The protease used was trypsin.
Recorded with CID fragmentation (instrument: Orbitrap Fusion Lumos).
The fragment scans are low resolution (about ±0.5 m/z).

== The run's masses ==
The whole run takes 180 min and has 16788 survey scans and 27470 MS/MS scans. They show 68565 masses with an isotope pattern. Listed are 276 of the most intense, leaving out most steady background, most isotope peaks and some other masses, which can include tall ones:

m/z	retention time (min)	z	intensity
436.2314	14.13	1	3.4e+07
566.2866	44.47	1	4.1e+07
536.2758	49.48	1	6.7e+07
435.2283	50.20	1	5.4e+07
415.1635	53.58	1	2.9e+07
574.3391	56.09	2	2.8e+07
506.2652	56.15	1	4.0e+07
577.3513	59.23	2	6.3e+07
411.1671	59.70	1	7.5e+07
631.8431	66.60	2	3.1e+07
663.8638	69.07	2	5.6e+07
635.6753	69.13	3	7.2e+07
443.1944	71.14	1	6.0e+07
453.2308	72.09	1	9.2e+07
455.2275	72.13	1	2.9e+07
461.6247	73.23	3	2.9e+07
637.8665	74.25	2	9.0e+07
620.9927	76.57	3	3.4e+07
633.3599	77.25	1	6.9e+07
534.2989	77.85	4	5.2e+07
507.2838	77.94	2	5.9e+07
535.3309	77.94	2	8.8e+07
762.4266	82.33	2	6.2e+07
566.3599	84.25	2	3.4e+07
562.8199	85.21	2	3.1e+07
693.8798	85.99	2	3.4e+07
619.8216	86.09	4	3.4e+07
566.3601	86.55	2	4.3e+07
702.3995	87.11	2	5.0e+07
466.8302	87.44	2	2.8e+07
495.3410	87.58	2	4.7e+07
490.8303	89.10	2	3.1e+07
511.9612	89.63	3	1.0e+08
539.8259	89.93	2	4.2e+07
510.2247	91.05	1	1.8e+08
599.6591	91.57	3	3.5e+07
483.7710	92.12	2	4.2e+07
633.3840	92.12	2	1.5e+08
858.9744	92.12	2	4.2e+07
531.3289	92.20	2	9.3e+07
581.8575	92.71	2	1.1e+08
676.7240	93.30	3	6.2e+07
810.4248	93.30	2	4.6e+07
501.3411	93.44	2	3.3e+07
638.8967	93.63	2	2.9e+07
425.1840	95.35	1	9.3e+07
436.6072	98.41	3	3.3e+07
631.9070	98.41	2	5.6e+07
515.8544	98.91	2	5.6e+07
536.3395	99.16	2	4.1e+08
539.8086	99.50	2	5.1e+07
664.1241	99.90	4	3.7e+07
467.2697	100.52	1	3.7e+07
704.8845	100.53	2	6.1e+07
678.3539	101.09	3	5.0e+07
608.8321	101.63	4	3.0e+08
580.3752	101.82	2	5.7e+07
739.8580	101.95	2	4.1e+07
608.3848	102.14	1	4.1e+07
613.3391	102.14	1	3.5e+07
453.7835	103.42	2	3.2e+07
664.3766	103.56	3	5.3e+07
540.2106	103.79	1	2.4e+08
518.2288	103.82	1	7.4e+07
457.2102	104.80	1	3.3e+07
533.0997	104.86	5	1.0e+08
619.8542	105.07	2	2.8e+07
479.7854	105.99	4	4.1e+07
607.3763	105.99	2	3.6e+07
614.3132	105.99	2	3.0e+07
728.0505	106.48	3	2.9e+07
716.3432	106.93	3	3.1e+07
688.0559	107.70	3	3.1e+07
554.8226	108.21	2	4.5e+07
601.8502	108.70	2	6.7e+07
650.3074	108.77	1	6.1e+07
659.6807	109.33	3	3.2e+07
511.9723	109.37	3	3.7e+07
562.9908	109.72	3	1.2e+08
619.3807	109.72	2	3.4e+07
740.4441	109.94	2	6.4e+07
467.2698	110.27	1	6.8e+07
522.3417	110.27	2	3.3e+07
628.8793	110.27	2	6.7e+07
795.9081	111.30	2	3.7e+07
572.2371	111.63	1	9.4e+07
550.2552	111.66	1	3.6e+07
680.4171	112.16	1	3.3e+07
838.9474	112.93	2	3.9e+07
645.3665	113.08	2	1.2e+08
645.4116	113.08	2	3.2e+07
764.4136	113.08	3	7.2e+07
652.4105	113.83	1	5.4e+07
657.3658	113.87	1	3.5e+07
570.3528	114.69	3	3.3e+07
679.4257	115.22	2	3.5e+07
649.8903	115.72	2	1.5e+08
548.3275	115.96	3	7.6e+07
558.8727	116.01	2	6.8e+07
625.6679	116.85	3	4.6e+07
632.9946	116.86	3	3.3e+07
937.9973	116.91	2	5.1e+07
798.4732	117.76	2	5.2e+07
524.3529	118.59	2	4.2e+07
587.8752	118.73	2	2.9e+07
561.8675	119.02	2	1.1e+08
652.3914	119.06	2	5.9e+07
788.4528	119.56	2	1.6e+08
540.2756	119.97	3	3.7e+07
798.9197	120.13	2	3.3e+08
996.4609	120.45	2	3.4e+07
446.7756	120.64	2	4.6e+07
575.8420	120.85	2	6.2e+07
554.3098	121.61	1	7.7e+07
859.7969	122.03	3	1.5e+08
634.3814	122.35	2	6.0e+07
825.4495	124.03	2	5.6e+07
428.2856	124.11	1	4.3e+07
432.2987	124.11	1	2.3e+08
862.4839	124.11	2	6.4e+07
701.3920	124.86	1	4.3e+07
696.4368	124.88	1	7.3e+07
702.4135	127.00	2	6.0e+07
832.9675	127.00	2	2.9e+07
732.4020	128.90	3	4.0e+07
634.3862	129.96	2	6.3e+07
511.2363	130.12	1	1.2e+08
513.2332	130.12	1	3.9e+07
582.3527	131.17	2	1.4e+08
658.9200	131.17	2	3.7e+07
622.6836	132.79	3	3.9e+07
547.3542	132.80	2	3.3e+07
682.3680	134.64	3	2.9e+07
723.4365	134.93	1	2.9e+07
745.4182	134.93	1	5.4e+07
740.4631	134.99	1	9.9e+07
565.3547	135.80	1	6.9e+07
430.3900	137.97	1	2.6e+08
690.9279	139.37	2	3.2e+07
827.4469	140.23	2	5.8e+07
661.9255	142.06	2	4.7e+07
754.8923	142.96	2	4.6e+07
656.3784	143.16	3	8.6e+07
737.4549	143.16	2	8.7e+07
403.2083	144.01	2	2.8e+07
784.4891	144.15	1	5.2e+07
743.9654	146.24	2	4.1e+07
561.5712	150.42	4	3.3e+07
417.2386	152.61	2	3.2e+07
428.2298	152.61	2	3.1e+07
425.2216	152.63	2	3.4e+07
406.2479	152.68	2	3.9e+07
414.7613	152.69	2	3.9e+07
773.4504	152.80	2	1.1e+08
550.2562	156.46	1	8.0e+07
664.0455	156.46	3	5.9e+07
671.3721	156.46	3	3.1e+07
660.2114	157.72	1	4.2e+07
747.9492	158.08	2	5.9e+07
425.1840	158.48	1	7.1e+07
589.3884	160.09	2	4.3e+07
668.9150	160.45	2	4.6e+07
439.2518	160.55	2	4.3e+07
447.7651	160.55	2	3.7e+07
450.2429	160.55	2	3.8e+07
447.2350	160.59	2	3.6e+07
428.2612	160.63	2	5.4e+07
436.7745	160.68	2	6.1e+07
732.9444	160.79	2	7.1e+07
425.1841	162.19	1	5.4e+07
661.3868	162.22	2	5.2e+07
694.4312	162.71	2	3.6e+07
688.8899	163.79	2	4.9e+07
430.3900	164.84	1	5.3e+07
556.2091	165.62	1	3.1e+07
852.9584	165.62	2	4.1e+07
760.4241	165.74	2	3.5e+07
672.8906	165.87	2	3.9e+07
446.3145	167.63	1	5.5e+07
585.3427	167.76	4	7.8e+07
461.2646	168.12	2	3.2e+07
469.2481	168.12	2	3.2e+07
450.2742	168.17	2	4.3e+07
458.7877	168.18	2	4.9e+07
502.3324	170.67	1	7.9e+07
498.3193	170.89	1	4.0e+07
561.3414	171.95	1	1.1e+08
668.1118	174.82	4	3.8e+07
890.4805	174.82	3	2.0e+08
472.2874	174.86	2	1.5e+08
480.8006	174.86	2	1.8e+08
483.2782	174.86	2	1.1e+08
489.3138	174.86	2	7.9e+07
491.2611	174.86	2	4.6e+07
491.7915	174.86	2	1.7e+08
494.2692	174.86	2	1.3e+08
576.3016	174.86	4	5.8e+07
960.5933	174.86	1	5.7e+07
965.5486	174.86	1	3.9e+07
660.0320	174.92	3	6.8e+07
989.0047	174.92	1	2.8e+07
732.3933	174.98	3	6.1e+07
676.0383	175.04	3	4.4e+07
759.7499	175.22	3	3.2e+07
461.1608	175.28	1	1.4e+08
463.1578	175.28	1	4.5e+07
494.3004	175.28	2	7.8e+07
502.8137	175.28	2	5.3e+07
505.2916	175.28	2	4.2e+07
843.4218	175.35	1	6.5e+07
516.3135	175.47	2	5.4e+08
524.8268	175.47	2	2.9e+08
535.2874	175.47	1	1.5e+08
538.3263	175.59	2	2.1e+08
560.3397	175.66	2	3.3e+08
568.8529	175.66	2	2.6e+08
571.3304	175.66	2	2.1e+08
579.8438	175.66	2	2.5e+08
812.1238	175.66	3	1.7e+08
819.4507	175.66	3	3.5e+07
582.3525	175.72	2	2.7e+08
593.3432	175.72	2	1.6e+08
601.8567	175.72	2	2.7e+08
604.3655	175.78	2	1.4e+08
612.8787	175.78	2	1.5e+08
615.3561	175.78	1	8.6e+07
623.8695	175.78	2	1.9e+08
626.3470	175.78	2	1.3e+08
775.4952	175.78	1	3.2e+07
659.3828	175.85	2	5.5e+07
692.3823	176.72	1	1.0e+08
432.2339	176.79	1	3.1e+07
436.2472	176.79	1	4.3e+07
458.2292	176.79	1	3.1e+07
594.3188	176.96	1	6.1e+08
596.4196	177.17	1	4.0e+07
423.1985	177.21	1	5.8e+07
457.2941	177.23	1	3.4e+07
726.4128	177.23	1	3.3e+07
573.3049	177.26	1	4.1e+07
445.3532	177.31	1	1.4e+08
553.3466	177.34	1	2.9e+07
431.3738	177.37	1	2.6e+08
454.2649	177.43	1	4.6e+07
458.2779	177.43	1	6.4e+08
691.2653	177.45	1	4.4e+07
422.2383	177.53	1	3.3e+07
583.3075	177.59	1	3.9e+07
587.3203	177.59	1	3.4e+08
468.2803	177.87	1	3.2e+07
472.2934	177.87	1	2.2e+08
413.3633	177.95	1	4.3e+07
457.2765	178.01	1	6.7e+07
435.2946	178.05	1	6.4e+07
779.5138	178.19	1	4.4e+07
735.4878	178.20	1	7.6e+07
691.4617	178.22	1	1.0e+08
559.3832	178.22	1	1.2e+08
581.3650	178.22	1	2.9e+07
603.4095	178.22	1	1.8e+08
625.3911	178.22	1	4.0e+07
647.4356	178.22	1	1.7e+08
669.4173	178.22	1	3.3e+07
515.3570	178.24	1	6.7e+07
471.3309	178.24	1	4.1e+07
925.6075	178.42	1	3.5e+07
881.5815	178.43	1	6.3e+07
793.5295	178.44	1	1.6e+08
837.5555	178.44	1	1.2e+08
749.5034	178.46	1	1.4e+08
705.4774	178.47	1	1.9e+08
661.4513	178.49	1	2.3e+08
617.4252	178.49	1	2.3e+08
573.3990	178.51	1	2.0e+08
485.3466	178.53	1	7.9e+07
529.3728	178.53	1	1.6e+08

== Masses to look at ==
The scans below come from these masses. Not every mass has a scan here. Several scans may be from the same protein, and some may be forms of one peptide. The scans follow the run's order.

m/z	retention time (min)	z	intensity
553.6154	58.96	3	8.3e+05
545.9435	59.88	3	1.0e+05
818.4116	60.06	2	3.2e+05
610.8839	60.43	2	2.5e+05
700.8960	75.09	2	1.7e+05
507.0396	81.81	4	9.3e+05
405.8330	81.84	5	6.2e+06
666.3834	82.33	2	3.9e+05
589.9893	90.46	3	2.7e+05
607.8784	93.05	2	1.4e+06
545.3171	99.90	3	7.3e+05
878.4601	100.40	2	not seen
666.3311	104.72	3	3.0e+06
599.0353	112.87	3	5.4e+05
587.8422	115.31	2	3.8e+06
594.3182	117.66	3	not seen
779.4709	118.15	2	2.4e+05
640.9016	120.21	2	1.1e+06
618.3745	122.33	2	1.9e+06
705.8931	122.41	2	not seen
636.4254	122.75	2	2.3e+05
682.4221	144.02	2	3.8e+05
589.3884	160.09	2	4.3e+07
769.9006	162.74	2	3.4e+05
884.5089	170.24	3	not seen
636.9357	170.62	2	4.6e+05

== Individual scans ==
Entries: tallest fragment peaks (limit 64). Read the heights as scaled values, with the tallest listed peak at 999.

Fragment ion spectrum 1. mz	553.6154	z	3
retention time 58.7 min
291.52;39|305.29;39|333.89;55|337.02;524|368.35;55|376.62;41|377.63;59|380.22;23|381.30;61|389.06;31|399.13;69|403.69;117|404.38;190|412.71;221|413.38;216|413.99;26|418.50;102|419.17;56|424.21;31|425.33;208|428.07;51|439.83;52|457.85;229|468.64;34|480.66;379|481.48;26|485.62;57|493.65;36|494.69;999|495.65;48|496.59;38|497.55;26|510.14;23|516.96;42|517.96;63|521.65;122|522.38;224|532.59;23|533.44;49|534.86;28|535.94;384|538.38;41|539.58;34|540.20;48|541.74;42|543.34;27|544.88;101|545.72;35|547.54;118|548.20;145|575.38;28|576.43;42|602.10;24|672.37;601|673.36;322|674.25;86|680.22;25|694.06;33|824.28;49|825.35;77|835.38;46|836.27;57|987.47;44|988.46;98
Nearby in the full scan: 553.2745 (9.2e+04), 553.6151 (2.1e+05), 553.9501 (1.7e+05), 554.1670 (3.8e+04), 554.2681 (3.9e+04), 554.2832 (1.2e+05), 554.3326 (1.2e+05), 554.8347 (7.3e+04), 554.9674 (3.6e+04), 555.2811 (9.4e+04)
Assignment: [TMT6plex]-HEIGSAYPGDEVR
Reliability: 99%
Fragment annotation: 337.02: y6^2, 403.69: b6-H2O^2, 412.71: b6^2, 418.50: y7^2, 494.69: b7^2, 575.38: y5, 672.37: y6, 673.36: y6 isotope, 835.38: y7, 987.47: b7

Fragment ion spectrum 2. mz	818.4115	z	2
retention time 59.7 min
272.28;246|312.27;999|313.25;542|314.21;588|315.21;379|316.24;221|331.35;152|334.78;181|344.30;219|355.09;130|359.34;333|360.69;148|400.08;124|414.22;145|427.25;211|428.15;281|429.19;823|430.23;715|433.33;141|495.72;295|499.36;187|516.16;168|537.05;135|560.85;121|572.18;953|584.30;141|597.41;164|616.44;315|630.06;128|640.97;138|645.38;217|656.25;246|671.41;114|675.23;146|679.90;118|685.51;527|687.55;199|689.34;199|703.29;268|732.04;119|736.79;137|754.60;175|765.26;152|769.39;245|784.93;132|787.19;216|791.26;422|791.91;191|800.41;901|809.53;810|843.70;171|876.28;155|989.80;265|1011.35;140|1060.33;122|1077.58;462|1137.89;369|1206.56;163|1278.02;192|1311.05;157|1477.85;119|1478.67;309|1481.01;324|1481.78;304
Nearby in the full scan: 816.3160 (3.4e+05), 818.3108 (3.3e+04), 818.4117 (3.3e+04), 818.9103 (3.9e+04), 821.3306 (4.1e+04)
Assignment: [TMT6plex]-EAEAYTNEVQPR
Reliability: 99%
Fragment annotation: 272.28: y2, 331.35: a1, 359.34: b1, 499.36: y4, 809.53: p-H2O^2, 1077.58: y9, 1206.56: y10

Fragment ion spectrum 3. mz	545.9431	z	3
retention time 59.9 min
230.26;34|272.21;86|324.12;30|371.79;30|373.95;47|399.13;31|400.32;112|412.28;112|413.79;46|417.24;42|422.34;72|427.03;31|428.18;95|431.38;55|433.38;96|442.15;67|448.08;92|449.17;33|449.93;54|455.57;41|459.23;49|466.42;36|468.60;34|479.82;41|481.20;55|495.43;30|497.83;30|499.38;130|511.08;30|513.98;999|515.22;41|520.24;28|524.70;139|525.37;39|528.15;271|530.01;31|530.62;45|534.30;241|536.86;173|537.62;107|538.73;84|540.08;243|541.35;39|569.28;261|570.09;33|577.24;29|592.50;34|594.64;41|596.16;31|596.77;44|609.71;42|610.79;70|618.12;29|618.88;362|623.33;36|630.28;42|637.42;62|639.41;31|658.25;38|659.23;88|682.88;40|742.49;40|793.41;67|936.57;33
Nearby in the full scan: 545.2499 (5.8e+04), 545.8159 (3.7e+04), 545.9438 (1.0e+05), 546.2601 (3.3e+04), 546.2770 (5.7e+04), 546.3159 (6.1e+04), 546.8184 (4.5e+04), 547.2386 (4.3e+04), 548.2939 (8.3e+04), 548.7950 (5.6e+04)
Assignment: [TMT6plex]-EAEAYTNEVQPR
Reliability: 99%
Fragment annotation: 272.21: y2, 371.79: y6^2, 400.32: y3, 412.28: b2-H2O, 422.34: y7^2, 448.08: b6^2, 499.38: y4, 541.35: b3-H2O, 569.28: b8^2, 618.88: b9^2, 639.41: y11^2, 742.49: y6, 793.41: b5

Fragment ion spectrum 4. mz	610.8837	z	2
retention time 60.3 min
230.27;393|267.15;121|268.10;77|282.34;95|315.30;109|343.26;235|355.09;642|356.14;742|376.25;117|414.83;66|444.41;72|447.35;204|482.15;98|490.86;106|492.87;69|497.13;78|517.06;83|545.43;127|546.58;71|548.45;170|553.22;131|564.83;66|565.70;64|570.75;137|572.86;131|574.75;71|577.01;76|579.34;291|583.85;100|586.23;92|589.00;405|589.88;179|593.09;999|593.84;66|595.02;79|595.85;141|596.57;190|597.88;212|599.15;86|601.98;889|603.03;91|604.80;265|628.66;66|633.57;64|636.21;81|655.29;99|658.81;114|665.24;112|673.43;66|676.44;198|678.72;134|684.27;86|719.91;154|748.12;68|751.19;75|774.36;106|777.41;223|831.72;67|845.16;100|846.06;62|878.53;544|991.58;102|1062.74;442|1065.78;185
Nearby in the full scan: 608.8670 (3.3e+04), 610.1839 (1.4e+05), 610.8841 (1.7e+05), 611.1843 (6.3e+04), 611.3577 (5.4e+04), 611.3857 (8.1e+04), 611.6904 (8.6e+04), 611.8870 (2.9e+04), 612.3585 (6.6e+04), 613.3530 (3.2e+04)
Assignment: [TMT6plex]-ITTQTAK[TMT6plex]
Reliability: 98%
Fragment annotation: 315.30: a1, 343.26: b1, 376.25: y1, 444.41: b2, 447.35: y2, 545.43: b3, 548.45: y3, 601.98: p-H2O^2, 673.43: b4, 676.44: y4, 774.36: b5, 777.41: y5, 878.53: y6

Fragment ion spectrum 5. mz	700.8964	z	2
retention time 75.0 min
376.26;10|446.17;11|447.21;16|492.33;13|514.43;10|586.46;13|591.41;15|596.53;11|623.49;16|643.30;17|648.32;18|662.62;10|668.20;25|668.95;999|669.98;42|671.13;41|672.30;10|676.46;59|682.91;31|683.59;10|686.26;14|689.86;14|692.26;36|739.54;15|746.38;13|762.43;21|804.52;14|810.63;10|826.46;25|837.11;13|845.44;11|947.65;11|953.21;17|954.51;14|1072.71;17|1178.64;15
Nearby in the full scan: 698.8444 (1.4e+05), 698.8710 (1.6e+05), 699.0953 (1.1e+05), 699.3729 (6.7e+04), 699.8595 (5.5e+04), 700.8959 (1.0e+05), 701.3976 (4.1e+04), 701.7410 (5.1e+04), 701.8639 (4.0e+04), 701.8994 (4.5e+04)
Assignment: [TMT6plex]-VYVM[Oxidation]SEAK[TMT6plex]
Reliability: 90%
Fragment annotation: -

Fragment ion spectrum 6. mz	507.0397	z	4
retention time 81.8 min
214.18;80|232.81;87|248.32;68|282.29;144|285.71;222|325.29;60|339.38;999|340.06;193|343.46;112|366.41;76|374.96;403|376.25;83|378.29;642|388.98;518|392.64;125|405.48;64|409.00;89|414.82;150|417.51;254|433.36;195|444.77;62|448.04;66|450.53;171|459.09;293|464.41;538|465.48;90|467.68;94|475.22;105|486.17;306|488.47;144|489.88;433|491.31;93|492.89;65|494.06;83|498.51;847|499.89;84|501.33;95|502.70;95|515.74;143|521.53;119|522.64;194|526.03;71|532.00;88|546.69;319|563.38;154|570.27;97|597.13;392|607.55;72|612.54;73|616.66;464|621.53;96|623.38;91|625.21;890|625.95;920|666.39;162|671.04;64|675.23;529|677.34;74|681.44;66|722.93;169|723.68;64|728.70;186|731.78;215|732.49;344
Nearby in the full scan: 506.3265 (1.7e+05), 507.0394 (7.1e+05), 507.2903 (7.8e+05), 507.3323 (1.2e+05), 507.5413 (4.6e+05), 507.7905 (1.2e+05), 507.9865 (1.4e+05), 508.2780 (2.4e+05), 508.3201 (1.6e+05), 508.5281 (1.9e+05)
Assignment: [TMT6plex]-PHVNVGTIGHVDHGK[TMT6plex]
Reliability: 99%
Fragment annotation: 232.81: b2^2, 282.29: b3^2, 339.38: b4^2, 376.25: y1, 388.98: b5^2, 417.51: b6^2 or y10^3, 433.36: y2, 464.41: b2, 465.48: b2 isotope, 467.68: b7^2, 486.17: b12^3, 489.88: y7^2, 502.70: p-H2O^4, 546.69: y8^2, 563.38: b3, 570.27: y3, 597.13: y9^2, 612.54: b10-H2O^2, 621.53: b10^2, 625.21: y10^2, 671.04: b11^2, 675.23: y11^2, 677.34: b4, 728.70: b12^2

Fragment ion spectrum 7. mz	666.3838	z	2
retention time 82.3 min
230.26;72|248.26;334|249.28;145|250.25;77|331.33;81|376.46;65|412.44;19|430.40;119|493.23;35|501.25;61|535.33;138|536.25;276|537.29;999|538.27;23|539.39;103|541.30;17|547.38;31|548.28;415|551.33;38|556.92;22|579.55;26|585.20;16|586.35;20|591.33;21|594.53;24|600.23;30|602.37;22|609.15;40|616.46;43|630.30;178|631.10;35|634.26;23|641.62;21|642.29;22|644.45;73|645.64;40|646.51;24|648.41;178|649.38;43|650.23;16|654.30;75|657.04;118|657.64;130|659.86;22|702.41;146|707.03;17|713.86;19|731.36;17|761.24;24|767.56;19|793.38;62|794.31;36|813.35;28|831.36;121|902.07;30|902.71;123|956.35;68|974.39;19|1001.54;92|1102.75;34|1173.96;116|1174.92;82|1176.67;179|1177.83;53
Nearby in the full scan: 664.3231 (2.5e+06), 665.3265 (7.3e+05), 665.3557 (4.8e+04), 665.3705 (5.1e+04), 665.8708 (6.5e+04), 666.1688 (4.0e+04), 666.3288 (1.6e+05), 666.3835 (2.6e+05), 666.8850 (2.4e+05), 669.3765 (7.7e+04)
Assignment: [TMT6plex]-TVAEYYK[TMT6plex]
Reliability: 99%
Fragment annotation: 331.33: b1, 376.46: y1, 430.40: b2, 539.39: y2, 602.37: a4, 630.30: b4, 631.10: b4 isotope, 657.64: p-H2O^2, 702.41: y3, 793.38: b5, 794.31: b5 isotope, 813.35: y4-H2O, 831.36: y4, 902.71: y5, 956.35: b6, 1001.54: y6

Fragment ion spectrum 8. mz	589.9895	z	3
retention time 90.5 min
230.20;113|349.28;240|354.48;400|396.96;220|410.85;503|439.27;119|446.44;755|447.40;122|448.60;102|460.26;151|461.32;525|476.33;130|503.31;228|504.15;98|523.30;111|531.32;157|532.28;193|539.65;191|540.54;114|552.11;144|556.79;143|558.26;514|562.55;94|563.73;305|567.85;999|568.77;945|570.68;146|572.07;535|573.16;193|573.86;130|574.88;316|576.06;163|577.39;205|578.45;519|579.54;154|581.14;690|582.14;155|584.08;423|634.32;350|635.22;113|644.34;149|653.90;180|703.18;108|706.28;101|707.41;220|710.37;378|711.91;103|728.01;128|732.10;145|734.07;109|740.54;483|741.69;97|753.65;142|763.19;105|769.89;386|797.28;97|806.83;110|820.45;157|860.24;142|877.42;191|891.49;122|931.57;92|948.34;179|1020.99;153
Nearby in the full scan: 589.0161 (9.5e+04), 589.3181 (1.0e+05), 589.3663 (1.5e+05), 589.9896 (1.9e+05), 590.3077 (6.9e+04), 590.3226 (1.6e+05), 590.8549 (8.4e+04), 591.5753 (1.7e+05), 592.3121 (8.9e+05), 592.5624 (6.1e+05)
Assignment: [TMT6plex]-HIVGAIANEGDISSR
Reliability: 99%
Fragment annotation: 349.28: y3, 354.48: b5^2, 410.85: b6^2, 439.27: y8^2, 446.44: b7^2, 503.31: b8^2, 531.32: y10^2, 567.85: b9^2, 577.39: y5, 584.08: p-H2O^3, 634.32: y6, 635.22: y6 isotope, 653.90: b11^2, 707.41: b5, 710.37: b12^2, 820.45: b6, 877.42: y8, 891.49: b7, 948.34: y9

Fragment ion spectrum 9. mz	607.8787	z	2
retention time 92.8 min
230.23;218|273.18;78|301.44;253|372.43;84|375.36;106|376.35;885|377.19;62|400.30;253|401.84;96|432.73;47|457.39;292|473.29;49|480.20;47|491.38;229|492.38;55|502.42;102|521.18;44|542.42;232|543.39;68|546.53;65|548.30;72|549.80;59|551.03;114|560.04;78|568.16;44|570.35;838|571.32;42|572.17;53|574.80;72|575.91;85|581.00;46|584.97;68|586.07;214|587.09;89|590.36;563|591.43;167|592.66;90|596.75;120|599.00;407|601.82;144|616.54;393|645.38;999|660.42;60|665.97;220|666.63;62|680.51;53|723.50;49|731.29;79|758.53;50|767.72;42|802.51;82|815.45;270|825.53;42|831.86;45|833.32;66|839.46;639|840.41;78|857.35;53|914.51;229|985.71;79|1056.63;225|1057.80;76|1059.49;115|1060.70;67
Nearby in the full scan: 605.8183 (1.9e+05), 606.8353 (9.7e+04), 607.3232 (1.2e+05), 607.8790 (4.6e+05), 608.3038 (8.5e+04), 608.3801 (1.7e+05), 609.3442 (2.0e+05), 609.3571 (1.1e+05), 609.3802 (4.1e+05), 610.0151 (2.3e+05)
Assignment: [TMT6plex]-AVGLPGDK[TMT6plex]
Reliability: 99%
Fragment annotation: 273.18: a1, 372.43: a2, 376.35: y1, 377.19: y1 isotope, 400.30: b2, 457.39: b3, 473.29: y2-H2O, 491.38: y2, 492.38: y2 isotope, 542.42: a4, 548.30: y3, 570.35: b4, 571.32: b4 isotope, 599.00: p-H2O^2, 645.38: y4, 758.53: y5, 815.45: y6, 839.46: b7, 840.41: b7 isotope, 914.51: y7

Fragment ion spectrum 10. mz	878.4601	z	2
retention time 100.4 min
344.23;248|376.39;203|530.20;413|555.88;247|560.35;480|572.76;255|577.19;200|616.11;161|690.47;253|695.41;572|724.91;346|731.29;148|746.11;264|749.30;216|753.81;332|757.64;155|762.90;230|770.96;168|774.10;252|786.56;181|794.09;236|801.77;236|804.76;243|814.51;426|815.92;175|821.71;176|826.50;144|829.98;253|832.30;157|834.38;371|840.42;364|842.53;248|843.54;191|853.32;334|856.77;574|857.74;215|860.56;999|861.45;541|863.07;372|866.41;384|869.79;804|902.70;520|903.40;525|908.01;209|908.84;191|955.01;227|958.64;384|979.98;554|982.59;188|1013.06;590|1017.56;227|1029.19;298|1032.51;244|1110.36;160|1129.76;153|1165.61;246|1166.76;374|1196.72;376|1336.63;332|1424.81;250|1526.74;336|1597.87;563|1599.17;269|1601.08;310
Assignment: [TMT6plex]-NSETLENFSEK[TMT6plex]
Reliability: 90%
Fragment annotation: 344.23: b1, 376.39: y1, 560.35: b3, 853.32: y5, 869.79: p-H2O^2, 903.40: b6, 982.59: y6, 1017.56: b7, 1196.72: y8

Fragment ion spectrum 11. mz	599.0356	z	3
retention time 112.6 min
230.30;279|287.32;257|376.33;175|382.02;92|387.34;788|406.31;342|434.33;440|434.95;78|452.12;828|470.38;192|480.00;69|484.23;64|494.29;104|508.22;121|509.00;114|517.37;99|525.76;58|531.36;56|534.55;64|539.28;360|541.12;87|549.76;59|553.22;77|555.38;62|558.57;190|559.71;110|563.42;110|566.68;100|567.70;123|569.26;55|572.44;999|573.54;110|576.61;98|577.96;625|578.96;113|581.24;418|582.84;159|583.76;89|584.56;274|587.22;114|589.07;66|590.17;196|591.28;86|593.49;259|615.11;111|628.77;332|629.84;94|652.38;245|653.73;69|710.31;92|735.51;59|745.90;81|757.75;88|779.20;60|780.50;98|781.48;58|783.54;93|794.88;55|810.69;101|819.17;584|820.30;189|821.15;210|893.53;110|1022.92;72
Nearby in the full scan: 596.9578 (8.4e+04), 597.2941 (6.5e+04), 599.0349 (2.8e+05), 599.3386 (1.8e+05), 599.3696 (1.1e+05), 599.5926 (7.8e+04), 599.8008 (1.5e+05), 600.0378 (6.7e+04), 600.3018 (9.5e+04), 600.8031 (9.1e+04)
Assignment: [TMT6plex]-K[TMT6plex]ADEIQIYK[TMT6plex]
Reliability: 99%
Fragment annotation: 376.33: y1, 387.34: b3^2, 452.12: b4^2, 508.22: b5^2, 539.28: y2, 563.42: b6-H2O^2, 569.26: y7^2, 572.44: b6^2, 587.22: b1, 628.77: b7^2, 652.38: y3, 710.31: b8^2, 780.50: y4, 781.48: y4 isotope, 893.53: y5

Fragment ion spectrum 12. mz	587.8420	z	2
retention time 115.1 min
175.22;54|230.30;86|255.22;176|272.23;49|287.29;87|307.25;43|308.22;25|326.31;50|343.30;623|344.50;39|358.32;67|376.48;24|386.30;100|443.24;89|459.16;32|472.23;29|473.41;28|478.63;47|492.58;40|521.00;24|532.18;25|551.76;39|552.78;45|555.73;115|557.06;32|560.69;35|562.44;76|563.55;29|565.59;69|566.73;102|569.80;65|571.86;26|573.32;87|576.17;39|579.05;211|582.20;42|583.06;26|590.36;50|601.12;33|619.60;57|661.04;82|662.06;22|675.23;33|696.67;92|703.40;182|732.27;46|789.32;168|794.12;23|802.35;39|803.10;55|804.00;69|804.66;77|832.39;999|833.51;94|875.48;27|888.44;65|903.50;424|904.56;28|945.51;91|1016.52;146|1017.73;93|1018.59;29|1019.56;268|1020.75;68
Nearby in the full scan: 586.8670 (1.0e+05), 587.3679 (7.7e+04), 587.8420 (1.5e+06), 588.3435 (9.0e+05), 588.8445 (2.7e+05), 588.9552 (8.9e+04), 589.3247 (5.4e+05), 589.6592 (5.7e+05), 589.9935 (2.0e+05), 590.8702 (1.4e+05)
Assignment: [TMT6plex]-GVGFLEAPR
Reliability: 99%
Fragment annotation: 175.22: y1, 255.22: y2-NH3, 272.23: y2, 287.29: b1, 343.30: y3, 358.32: a2, 386.30: b2, 443.24: b3, 472.23: y4, 579.05: p-H2O^2, 590.36: b4, 703.40: b5, 732.27: y6, 789.32: y7, 832.39: b6, 833.51: b6 isotope, 888.44: y8, 903.50: b7, 904.56: b7 isotope

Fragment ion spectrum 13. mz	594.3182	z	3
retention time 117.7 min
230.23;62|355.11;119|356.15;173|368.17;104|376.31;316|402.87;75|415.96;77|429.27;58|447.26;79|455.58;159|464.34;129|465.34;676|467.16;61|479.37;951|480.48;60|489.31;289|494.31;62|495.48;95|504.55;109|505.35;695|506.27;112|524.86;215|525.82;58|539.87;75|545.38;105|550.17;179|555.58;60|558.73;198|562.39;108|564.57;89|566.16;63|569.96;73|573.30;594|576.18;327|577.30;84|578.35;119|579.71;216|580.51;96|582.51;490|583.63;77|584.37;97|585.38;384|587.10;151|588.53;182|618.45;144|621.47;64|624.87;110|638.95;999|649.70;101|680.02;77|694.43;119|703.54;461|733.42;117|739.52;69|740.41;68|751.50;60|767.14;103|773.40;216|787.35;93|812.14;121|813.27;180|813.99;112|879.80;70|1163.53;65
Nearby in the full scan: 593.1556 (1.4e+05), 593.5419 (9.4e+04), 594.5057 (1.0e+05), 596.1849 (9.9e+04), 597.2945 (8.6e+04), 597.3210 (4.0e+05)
Assignment: [TMT6plex]-DVDTLGM[Oxidation]ADIEK[TMT6plex]
Reliability: 90%
Fragment annotation: 376.31: y1, 402.87: y5^2, 415.96: b6^2, 489.31: b7^2, 505.35: y2, 506.27: y2 isotope, 524.86: b8^2, 573.30: b9-H2O^2, 582.51: b9^2, 588.53: p-H2O^3, 618.45: y3, 638.95: b10^2, 694.43: b11-H2O^2, 703.54: b11^2, 733.42: y4, 773.40: b5, 1163.53: b9

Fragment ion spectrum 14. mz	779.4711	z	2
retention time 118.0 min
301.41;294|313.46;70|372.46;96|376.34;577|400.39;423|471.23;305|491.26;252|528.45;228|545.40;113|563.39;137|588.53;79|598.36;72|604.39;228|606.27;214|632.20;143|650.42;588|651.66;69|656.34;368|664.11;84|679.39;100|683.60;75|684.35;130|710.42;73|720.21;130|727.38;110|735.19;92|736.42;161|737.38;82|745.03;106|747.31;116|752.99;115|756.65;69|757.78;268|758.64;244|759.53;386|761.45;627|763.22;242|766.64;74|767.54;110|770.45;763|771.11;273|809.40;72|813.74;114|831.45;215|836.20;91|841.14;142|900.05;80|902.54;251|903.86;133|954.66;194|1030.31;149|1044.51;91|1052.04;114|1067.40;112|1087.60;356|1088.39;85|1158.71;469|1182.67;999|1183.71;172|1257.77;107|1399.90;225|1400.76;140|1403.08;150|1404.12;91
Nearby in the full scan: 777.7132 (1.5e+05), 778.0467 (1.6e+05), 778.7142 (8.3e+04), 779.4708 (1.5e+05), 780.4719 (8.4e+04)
Assignment: [TMT6plex]-AVAGQANLLDK[TMT6plex]
Reliability: 99%
Fragment annotation: 301.41: b1, 372.46: a2, 376.34: y1, 400.39: b2, 471.23: b3, 491.26: y2, 528.45: b4, 604.39: y3, 656.34: b5, 710.42: b6-NH3, 727.38: b6, 770.45: p-H2O^2, 831.45: y5, 902.54: y6, 954.66: b8, 1087.60: y8, 1158.71: y9, 1182.67: b10, 1183.71: b10 isotope, 1257.77: y10

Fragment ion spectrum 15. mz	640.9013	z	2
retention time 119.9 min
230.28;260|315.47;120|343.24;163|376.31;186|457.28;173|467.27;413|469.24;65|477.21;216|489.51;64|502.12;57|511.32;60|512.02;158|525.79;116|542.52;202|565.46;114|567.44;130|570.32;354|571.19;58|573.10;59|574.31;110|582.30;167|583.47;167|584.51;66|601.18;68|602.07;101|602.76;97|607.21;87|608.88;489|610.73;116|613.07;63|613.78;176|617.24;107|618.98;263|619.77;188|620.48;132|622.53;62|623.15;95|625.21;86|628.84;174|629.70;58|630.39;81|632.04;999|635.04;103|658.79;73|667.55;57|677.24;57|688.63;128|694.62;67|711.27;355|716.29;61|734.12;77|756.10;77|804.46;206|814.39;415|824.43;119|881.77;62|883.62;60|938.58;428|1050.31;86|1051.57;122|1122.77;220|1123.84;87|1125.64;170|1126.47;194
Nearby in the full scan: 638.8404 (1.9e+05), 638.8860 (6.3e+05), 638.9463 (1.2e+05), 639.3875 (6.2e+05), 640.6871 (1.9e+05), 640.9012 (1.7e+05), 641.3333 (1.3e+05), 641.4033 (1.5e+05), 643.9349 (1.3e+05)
Assignment: [TMT6plex]-INLAYTK[TMT6plex]
Reliability: 90%
Fragment annotation: 343.24: b1, 376.31: y1, 457.28: b2, 477.21: y2, 570.32: b3, 571.19: b3 isotope, 632.04: p-H2O^2, 711.27: y4, 804.46: b5, 824.43: y5, 938.58: y6

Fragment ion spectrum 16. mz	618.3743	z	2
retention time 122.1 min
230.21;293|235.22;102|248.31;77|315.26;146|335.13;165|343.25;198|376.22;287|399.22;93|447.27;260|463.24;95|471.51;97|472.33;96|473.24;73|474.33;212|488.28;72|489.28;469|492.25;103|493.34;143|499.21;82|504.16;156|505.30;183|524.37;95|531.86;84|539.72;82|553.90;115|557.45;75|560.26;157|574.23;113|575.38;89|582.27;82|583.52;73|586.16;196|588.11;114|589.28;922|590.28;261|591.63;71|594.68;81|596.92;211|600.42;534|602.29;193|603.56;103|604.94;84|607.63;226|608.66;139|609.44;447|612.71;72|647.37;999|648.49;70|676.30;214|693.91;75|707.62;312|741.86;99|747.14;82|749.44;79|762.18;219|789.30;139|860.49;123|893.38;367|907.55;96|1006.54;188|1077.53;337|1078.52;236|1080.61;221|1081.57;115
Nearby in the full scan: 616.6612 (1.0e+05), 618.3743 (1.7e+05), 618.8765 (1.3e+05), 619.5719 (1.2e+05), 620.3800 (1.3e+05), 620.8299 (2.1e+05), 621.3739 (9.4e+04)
Assignment: [TMT6plex]-LMDSIAK[TMT6plex]
Reliability: 98%
Fragment annotation: 315.26: a1 or y4-H2O^2, 343.25: b1, 376.22: y1, 447.27: y2, 474.33: b2, 560.26: y3, 589.28: b3, 590.28: b3 isotope, 609.44: p-H2O^2, 647.37: y4, 648.49: y4 isotope, 676.30: b4, 789.30: b5, 860.49: b6, 893.38: y6

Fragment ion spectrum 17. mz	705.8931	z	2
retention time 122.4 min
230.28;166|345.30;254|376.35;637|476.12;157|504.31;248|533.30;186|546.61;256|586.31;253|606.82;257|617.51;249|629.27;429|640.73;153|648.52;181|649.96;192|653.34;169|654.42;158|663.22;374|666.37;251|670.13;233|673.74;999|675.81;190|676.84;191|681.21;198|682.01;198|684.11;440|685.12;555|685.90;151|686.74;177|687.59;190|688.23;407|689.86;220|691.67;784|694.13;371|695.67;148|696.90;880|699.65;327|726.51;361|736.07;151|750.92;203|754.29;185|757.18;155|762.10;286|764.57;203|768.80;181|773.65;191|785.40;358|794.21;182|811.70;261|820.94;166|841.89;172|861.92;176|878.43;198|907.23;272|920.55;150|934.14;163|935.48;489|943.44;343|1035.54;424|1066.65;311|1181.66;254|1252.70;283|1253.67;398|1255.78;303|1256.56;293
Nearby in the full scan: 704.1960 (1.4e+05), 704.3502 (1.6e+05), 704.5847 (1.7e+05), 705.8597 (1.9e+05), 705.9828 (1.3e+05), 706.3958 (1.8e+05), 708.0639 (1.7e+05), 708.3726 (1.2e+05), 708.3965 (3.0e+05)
Assignment: [TMT6plex]-DMGGGFLQK[TMT6plex]
Reliability: 99%
Fragment annotation: 345.30: b1, 376.35: y1, 476.12: b2, 504.31: y2, 533.30: b3, 617.51: y3, 629.27: b5-H2O, 696.90: p-H2O^2, 764.57: y4, 794.21: b6, 878.43: y6, 935.48: y7, 1035.54: b8, 1066.65: y8

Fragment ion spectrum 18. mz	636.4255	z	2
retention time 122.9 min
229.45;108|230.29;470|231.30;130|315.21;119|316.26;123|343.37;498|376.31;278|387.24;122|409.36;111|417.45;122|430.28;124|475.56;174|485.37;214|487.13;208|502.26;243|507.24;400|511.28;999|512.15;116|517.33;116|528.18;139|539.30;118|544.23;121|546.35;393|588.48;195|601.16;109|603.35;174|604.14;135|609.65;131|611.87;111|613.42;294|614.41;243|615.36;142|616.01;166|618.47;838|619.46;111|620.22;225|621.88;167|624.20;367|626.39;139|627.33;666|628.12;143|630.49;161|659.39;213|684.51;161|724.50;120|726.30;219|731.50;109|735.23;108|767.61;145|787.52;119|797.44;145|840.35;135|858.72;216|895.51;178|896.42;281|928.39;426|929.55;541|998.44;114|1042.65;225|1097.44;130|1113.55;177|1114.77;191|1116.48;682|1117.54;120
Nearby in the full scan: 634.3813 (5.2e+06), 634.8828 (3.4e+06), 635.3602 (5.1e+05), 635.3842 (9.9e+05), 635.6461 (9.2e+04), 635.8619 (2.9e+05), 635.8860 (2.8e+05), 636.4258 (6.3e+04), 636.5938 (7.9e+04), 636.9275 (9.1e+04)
Assignment: [TMT6plex]-IAAQALVK[TMT6plex]
Reliability: 99%
Fragment annotation: 315.21: a1, 343.37: b1, 376.31: y1, 475.56: y2, 485.37: b3, 588.48: y3, 613.42: b4, 627.33: p-H2O^2, 659.39: y4, 684.51: b5, 787.52: y5, 797.44: b6, 858.72: y6, 896.42: b7, 929.55: y7

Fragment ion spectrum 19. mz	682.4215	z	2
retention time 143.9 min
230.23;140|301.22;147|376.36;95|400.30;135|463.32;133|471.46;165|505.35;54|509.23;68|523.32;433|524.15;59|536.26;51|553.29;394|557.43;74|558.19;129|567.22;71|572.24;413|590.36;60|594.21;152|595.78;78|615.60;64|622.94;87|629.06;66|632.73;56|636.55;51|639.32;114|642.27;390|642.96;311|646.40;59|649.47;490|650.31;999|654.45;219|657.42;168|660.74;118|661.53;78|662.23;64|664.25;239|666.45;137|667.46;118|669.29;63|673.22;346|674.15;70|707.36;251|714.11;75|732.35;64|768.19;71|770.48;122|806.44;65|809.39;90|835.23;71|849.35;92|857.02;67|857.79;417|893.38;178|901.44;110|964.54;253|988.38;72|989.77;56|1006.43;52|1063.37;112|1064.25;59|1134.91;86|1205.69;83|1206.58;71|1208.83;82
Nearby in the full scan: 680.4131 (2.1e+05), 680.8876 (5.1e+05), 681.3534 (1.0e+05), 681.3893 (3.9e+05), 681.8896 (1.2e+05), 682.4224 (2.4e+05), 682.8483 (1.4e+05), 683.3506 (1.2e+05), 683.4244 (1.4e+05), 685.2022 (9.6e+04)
Assignment: [TMT6plex]-AVASVLMSK[TMT6plex]
Reliability: 99%
Fragment annotation: 301.22: b1, 376.36: y1, 400.30: b2, 463.32: y2, 471.46: b3, 523.32: y8-H2O^2, 558.19: b4, 594.21: y3, 639.32: b5-H2O, 657.42: b5, 673.22: p-H2O^2, 707.36: y4, 770.48: b6, 806.44: y5, 893.38: y6, 901.44: b7, 964.54: y7

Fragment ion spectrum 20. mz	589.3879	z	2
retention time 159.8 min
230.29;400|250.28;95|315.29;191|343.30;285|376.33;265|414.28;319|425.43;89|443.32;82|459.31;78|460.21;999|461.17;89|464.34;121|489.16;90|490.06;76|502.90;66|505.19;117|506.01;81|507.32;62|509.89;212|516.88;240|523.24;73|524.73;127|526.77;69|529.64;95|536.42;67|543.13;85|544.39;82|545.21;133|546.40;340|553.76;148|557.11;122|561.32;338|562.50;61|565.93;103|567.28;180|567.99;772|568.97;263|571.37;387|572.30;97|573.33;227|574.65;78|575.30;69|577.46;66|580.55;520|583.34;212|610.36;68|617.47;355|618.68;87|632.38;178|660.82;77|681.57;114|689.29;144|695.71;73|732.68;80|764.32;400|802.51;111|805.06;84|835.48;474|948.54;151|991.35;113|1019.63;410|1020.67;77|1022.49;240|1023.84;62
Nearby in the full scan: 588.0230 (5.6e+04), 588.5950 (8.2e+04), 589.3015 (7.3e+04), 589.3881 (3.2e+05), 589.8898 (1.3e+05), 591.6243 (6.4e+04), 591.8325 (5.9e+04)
Assignment: [TMT6plex]-LAFAGLK[TMT6plex]
Reliability: 98%
Fragment annotation: 315.29: a1, 343.30: b1, 376.33: y1, 414.28: b2, 546.40: y3, 561.32: b3, 562.50: b3 isotope, 580.55: p-H2O^2, 617.47: y4, 632.38: b4, 689.29: b5, 764.32: y5, 802.51: b6, 835.48: y6

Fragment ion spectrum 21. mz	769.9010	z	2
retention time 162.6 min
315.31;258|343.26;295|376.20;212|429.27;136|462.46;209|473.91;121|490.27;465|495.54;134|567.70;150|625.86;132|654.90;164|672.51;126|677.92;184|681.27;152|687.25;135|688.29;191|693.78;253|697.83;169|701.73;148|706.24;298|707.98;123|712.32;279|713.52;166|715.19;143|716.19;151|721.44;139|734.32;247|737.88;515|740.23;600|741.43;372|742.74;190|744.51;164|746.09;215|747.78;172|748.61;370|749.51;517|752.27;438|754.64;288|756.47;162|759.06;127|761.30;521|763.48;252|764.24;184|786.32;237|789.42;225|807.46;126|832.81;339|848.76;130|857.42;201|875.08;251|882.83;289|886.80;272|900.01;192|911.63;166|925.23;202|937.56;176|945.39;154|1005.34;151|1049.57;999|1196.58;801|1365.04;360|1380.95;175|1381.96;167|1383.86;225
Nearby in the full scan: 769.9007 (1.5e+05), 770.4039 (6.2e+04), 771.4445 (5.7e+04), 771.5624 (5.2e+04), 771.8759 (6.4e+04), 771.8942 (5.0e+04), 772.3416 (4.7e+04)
Assignment: [TMT6plex]-LFPNANWYER
Reliability: 95%
Fragment annotation: 315.31: a1, 343.26: b1, 462.46: a2, 490.27: b2, 754.64: b5-H2O, 761.30: p-H2O^2, 1049.57: y8, 1196.58: y9

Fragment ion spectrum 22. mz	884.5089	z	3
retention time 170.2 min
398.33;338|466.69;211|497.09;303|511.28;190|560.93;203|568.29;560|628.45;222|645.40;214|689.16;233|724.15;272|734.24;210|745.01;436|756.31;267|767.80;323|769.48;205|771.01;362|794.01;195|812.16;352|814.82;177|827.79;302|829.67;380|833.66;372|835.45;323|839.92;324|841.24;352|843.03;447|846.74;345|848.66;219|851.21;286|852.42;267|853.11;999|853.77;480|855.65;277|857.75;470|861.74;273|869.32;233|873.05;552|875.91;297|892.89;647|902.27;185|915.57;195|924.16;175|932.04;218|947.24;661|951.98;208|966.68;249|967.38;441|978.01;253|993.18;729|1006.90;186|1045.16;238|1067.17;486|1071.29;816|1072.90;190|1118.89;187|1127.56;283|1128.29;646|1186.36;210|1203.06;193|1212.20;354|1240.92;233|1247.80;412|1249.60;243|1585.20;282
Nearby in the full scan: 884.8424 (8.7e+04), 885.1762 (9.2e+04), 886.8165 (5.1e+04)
Assignment: [TMT6plex]-PAIGVGAGNTPVVIDETADIK[TMT6plex]R
Reliability: 70%
Fragment annotation: 398.33: b2, 466.69: y6^2, 511.28: b3, 568.29: b4, 628.45: y3-NH3, 645.40: y3, 915.57: y6-NH3, 966.68: b9, 993.18: y17^2, 1071.29: y19^2, 1127.56: y20^2

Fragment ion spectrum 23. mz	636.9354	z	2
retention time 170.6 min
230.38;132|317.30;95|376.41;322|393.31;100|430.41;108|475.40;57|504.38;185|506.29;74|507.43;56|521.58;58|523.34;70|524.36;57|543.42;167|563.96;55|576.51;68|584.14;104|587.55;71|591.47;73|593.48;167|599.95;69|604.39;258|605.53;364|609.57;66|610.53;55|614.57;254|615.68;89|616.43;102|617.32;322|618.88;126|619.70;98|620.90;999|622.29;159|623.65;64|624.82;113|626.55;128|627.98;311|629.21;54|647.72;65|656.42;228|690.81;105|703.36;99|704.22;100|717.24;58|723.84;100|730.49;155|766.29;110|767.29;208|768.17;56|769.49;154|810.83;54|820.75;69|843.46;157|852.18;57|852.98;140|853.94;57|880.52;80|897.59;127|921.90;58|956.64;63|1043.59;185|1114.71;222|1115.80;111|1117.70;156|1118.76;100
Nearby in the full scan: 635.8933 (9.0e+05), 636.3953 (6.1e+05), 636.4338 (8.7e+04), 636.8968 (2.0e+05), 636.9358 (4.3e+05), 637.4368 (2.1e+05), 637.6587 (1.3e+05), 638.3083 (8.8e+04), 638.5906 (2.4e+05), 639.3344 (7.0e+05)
Assignment: [TMT6plex]-SLLLLQK[TMT6plex]
Reliability: 98%
Fragment annotation: 317.30: b1, 376.41: y1, 430.41: b2, 504.38: y2, 543.42: b3, 617.32: y3, 627.98: p-H2O^2, 656.42: b4, 730.49: y4, 769.49: b5, 843.46: y5, 880.52: b6-NH3, 897.59: b6, 956.64: y6

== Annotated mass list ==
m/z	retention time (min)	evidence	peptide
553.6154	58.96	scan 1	[TMT6plex]-HEIGSAYPGDEVR
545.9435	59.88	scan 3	[TMT6plex]-EAEAYTNEVQPR
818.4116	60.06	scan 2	[TMT6plex]-EAEAYTNEVQPR
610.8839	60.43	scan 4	[TMT6plex]-ITTQTAK[TMT6plex]
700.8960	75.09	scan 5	[TMT6plex]-VYVM[Oxidation]SEAK[TMT6plex]
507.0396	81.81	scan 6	[TMT6plex]-PHVNVGTIGHVDHGK[TMT6plex]
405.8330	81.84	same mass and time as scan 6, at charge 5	[TMT6plex]-PHVNVGTIGHVDHGK[TMT6plex]
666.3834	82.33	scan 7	[TMT6plex]-TVAEYYK[TMT6plex]
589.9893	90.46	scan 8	[TMT6plex]-HIVGAIANEGDISSR
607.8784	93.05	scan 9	[TMT6plex]-AVGLPGDK[TMT6plex]
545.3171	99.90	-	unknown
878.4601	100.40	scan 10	[TMT6plex]-NSETLENFSEK[TMT6plex]
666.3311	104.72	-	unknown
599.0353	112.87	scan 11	[TMT6plex]-K[TMT6plex]ADEIQIYK[TMT6plex]
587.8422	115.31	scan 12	[TMT6plex]-GVGFLEAPR
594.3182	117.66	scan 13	[TMT6plex]-DVDTLGM[Oxidation]ADIEK[TMT6plex]
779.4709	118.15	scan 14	[TMT6plex]-AVAGQANLLDK[TMT6plex]
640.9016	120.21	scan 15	[TMT6plex]-INLAYTK[TMT6plex]
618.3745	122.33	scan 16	[TMT6plex]-LMDSIAK[TMT6plex]
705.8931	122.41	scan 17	[TMT6plex]-DMGGGFLQK[TMT6plex]
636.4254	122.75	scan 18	[TMT6plex]-IAAQALVK[TMT6plex]
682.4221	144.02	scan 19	[TMT6plex]-AVASVLMSK[TMT6plex]
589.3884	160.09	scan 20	[TMT6plex]-LAFAGLK[TMT6plex]
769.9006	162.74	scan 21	[TMT6plex]-LFPNANWYER
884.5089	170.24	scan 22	[TMT6plex]-PAIGVGAGNTPVVIDETADIK[TMT6plex]R (uncertain)
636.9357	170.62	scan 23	[TMT6plex]-SLLLLQK[TMT6plex]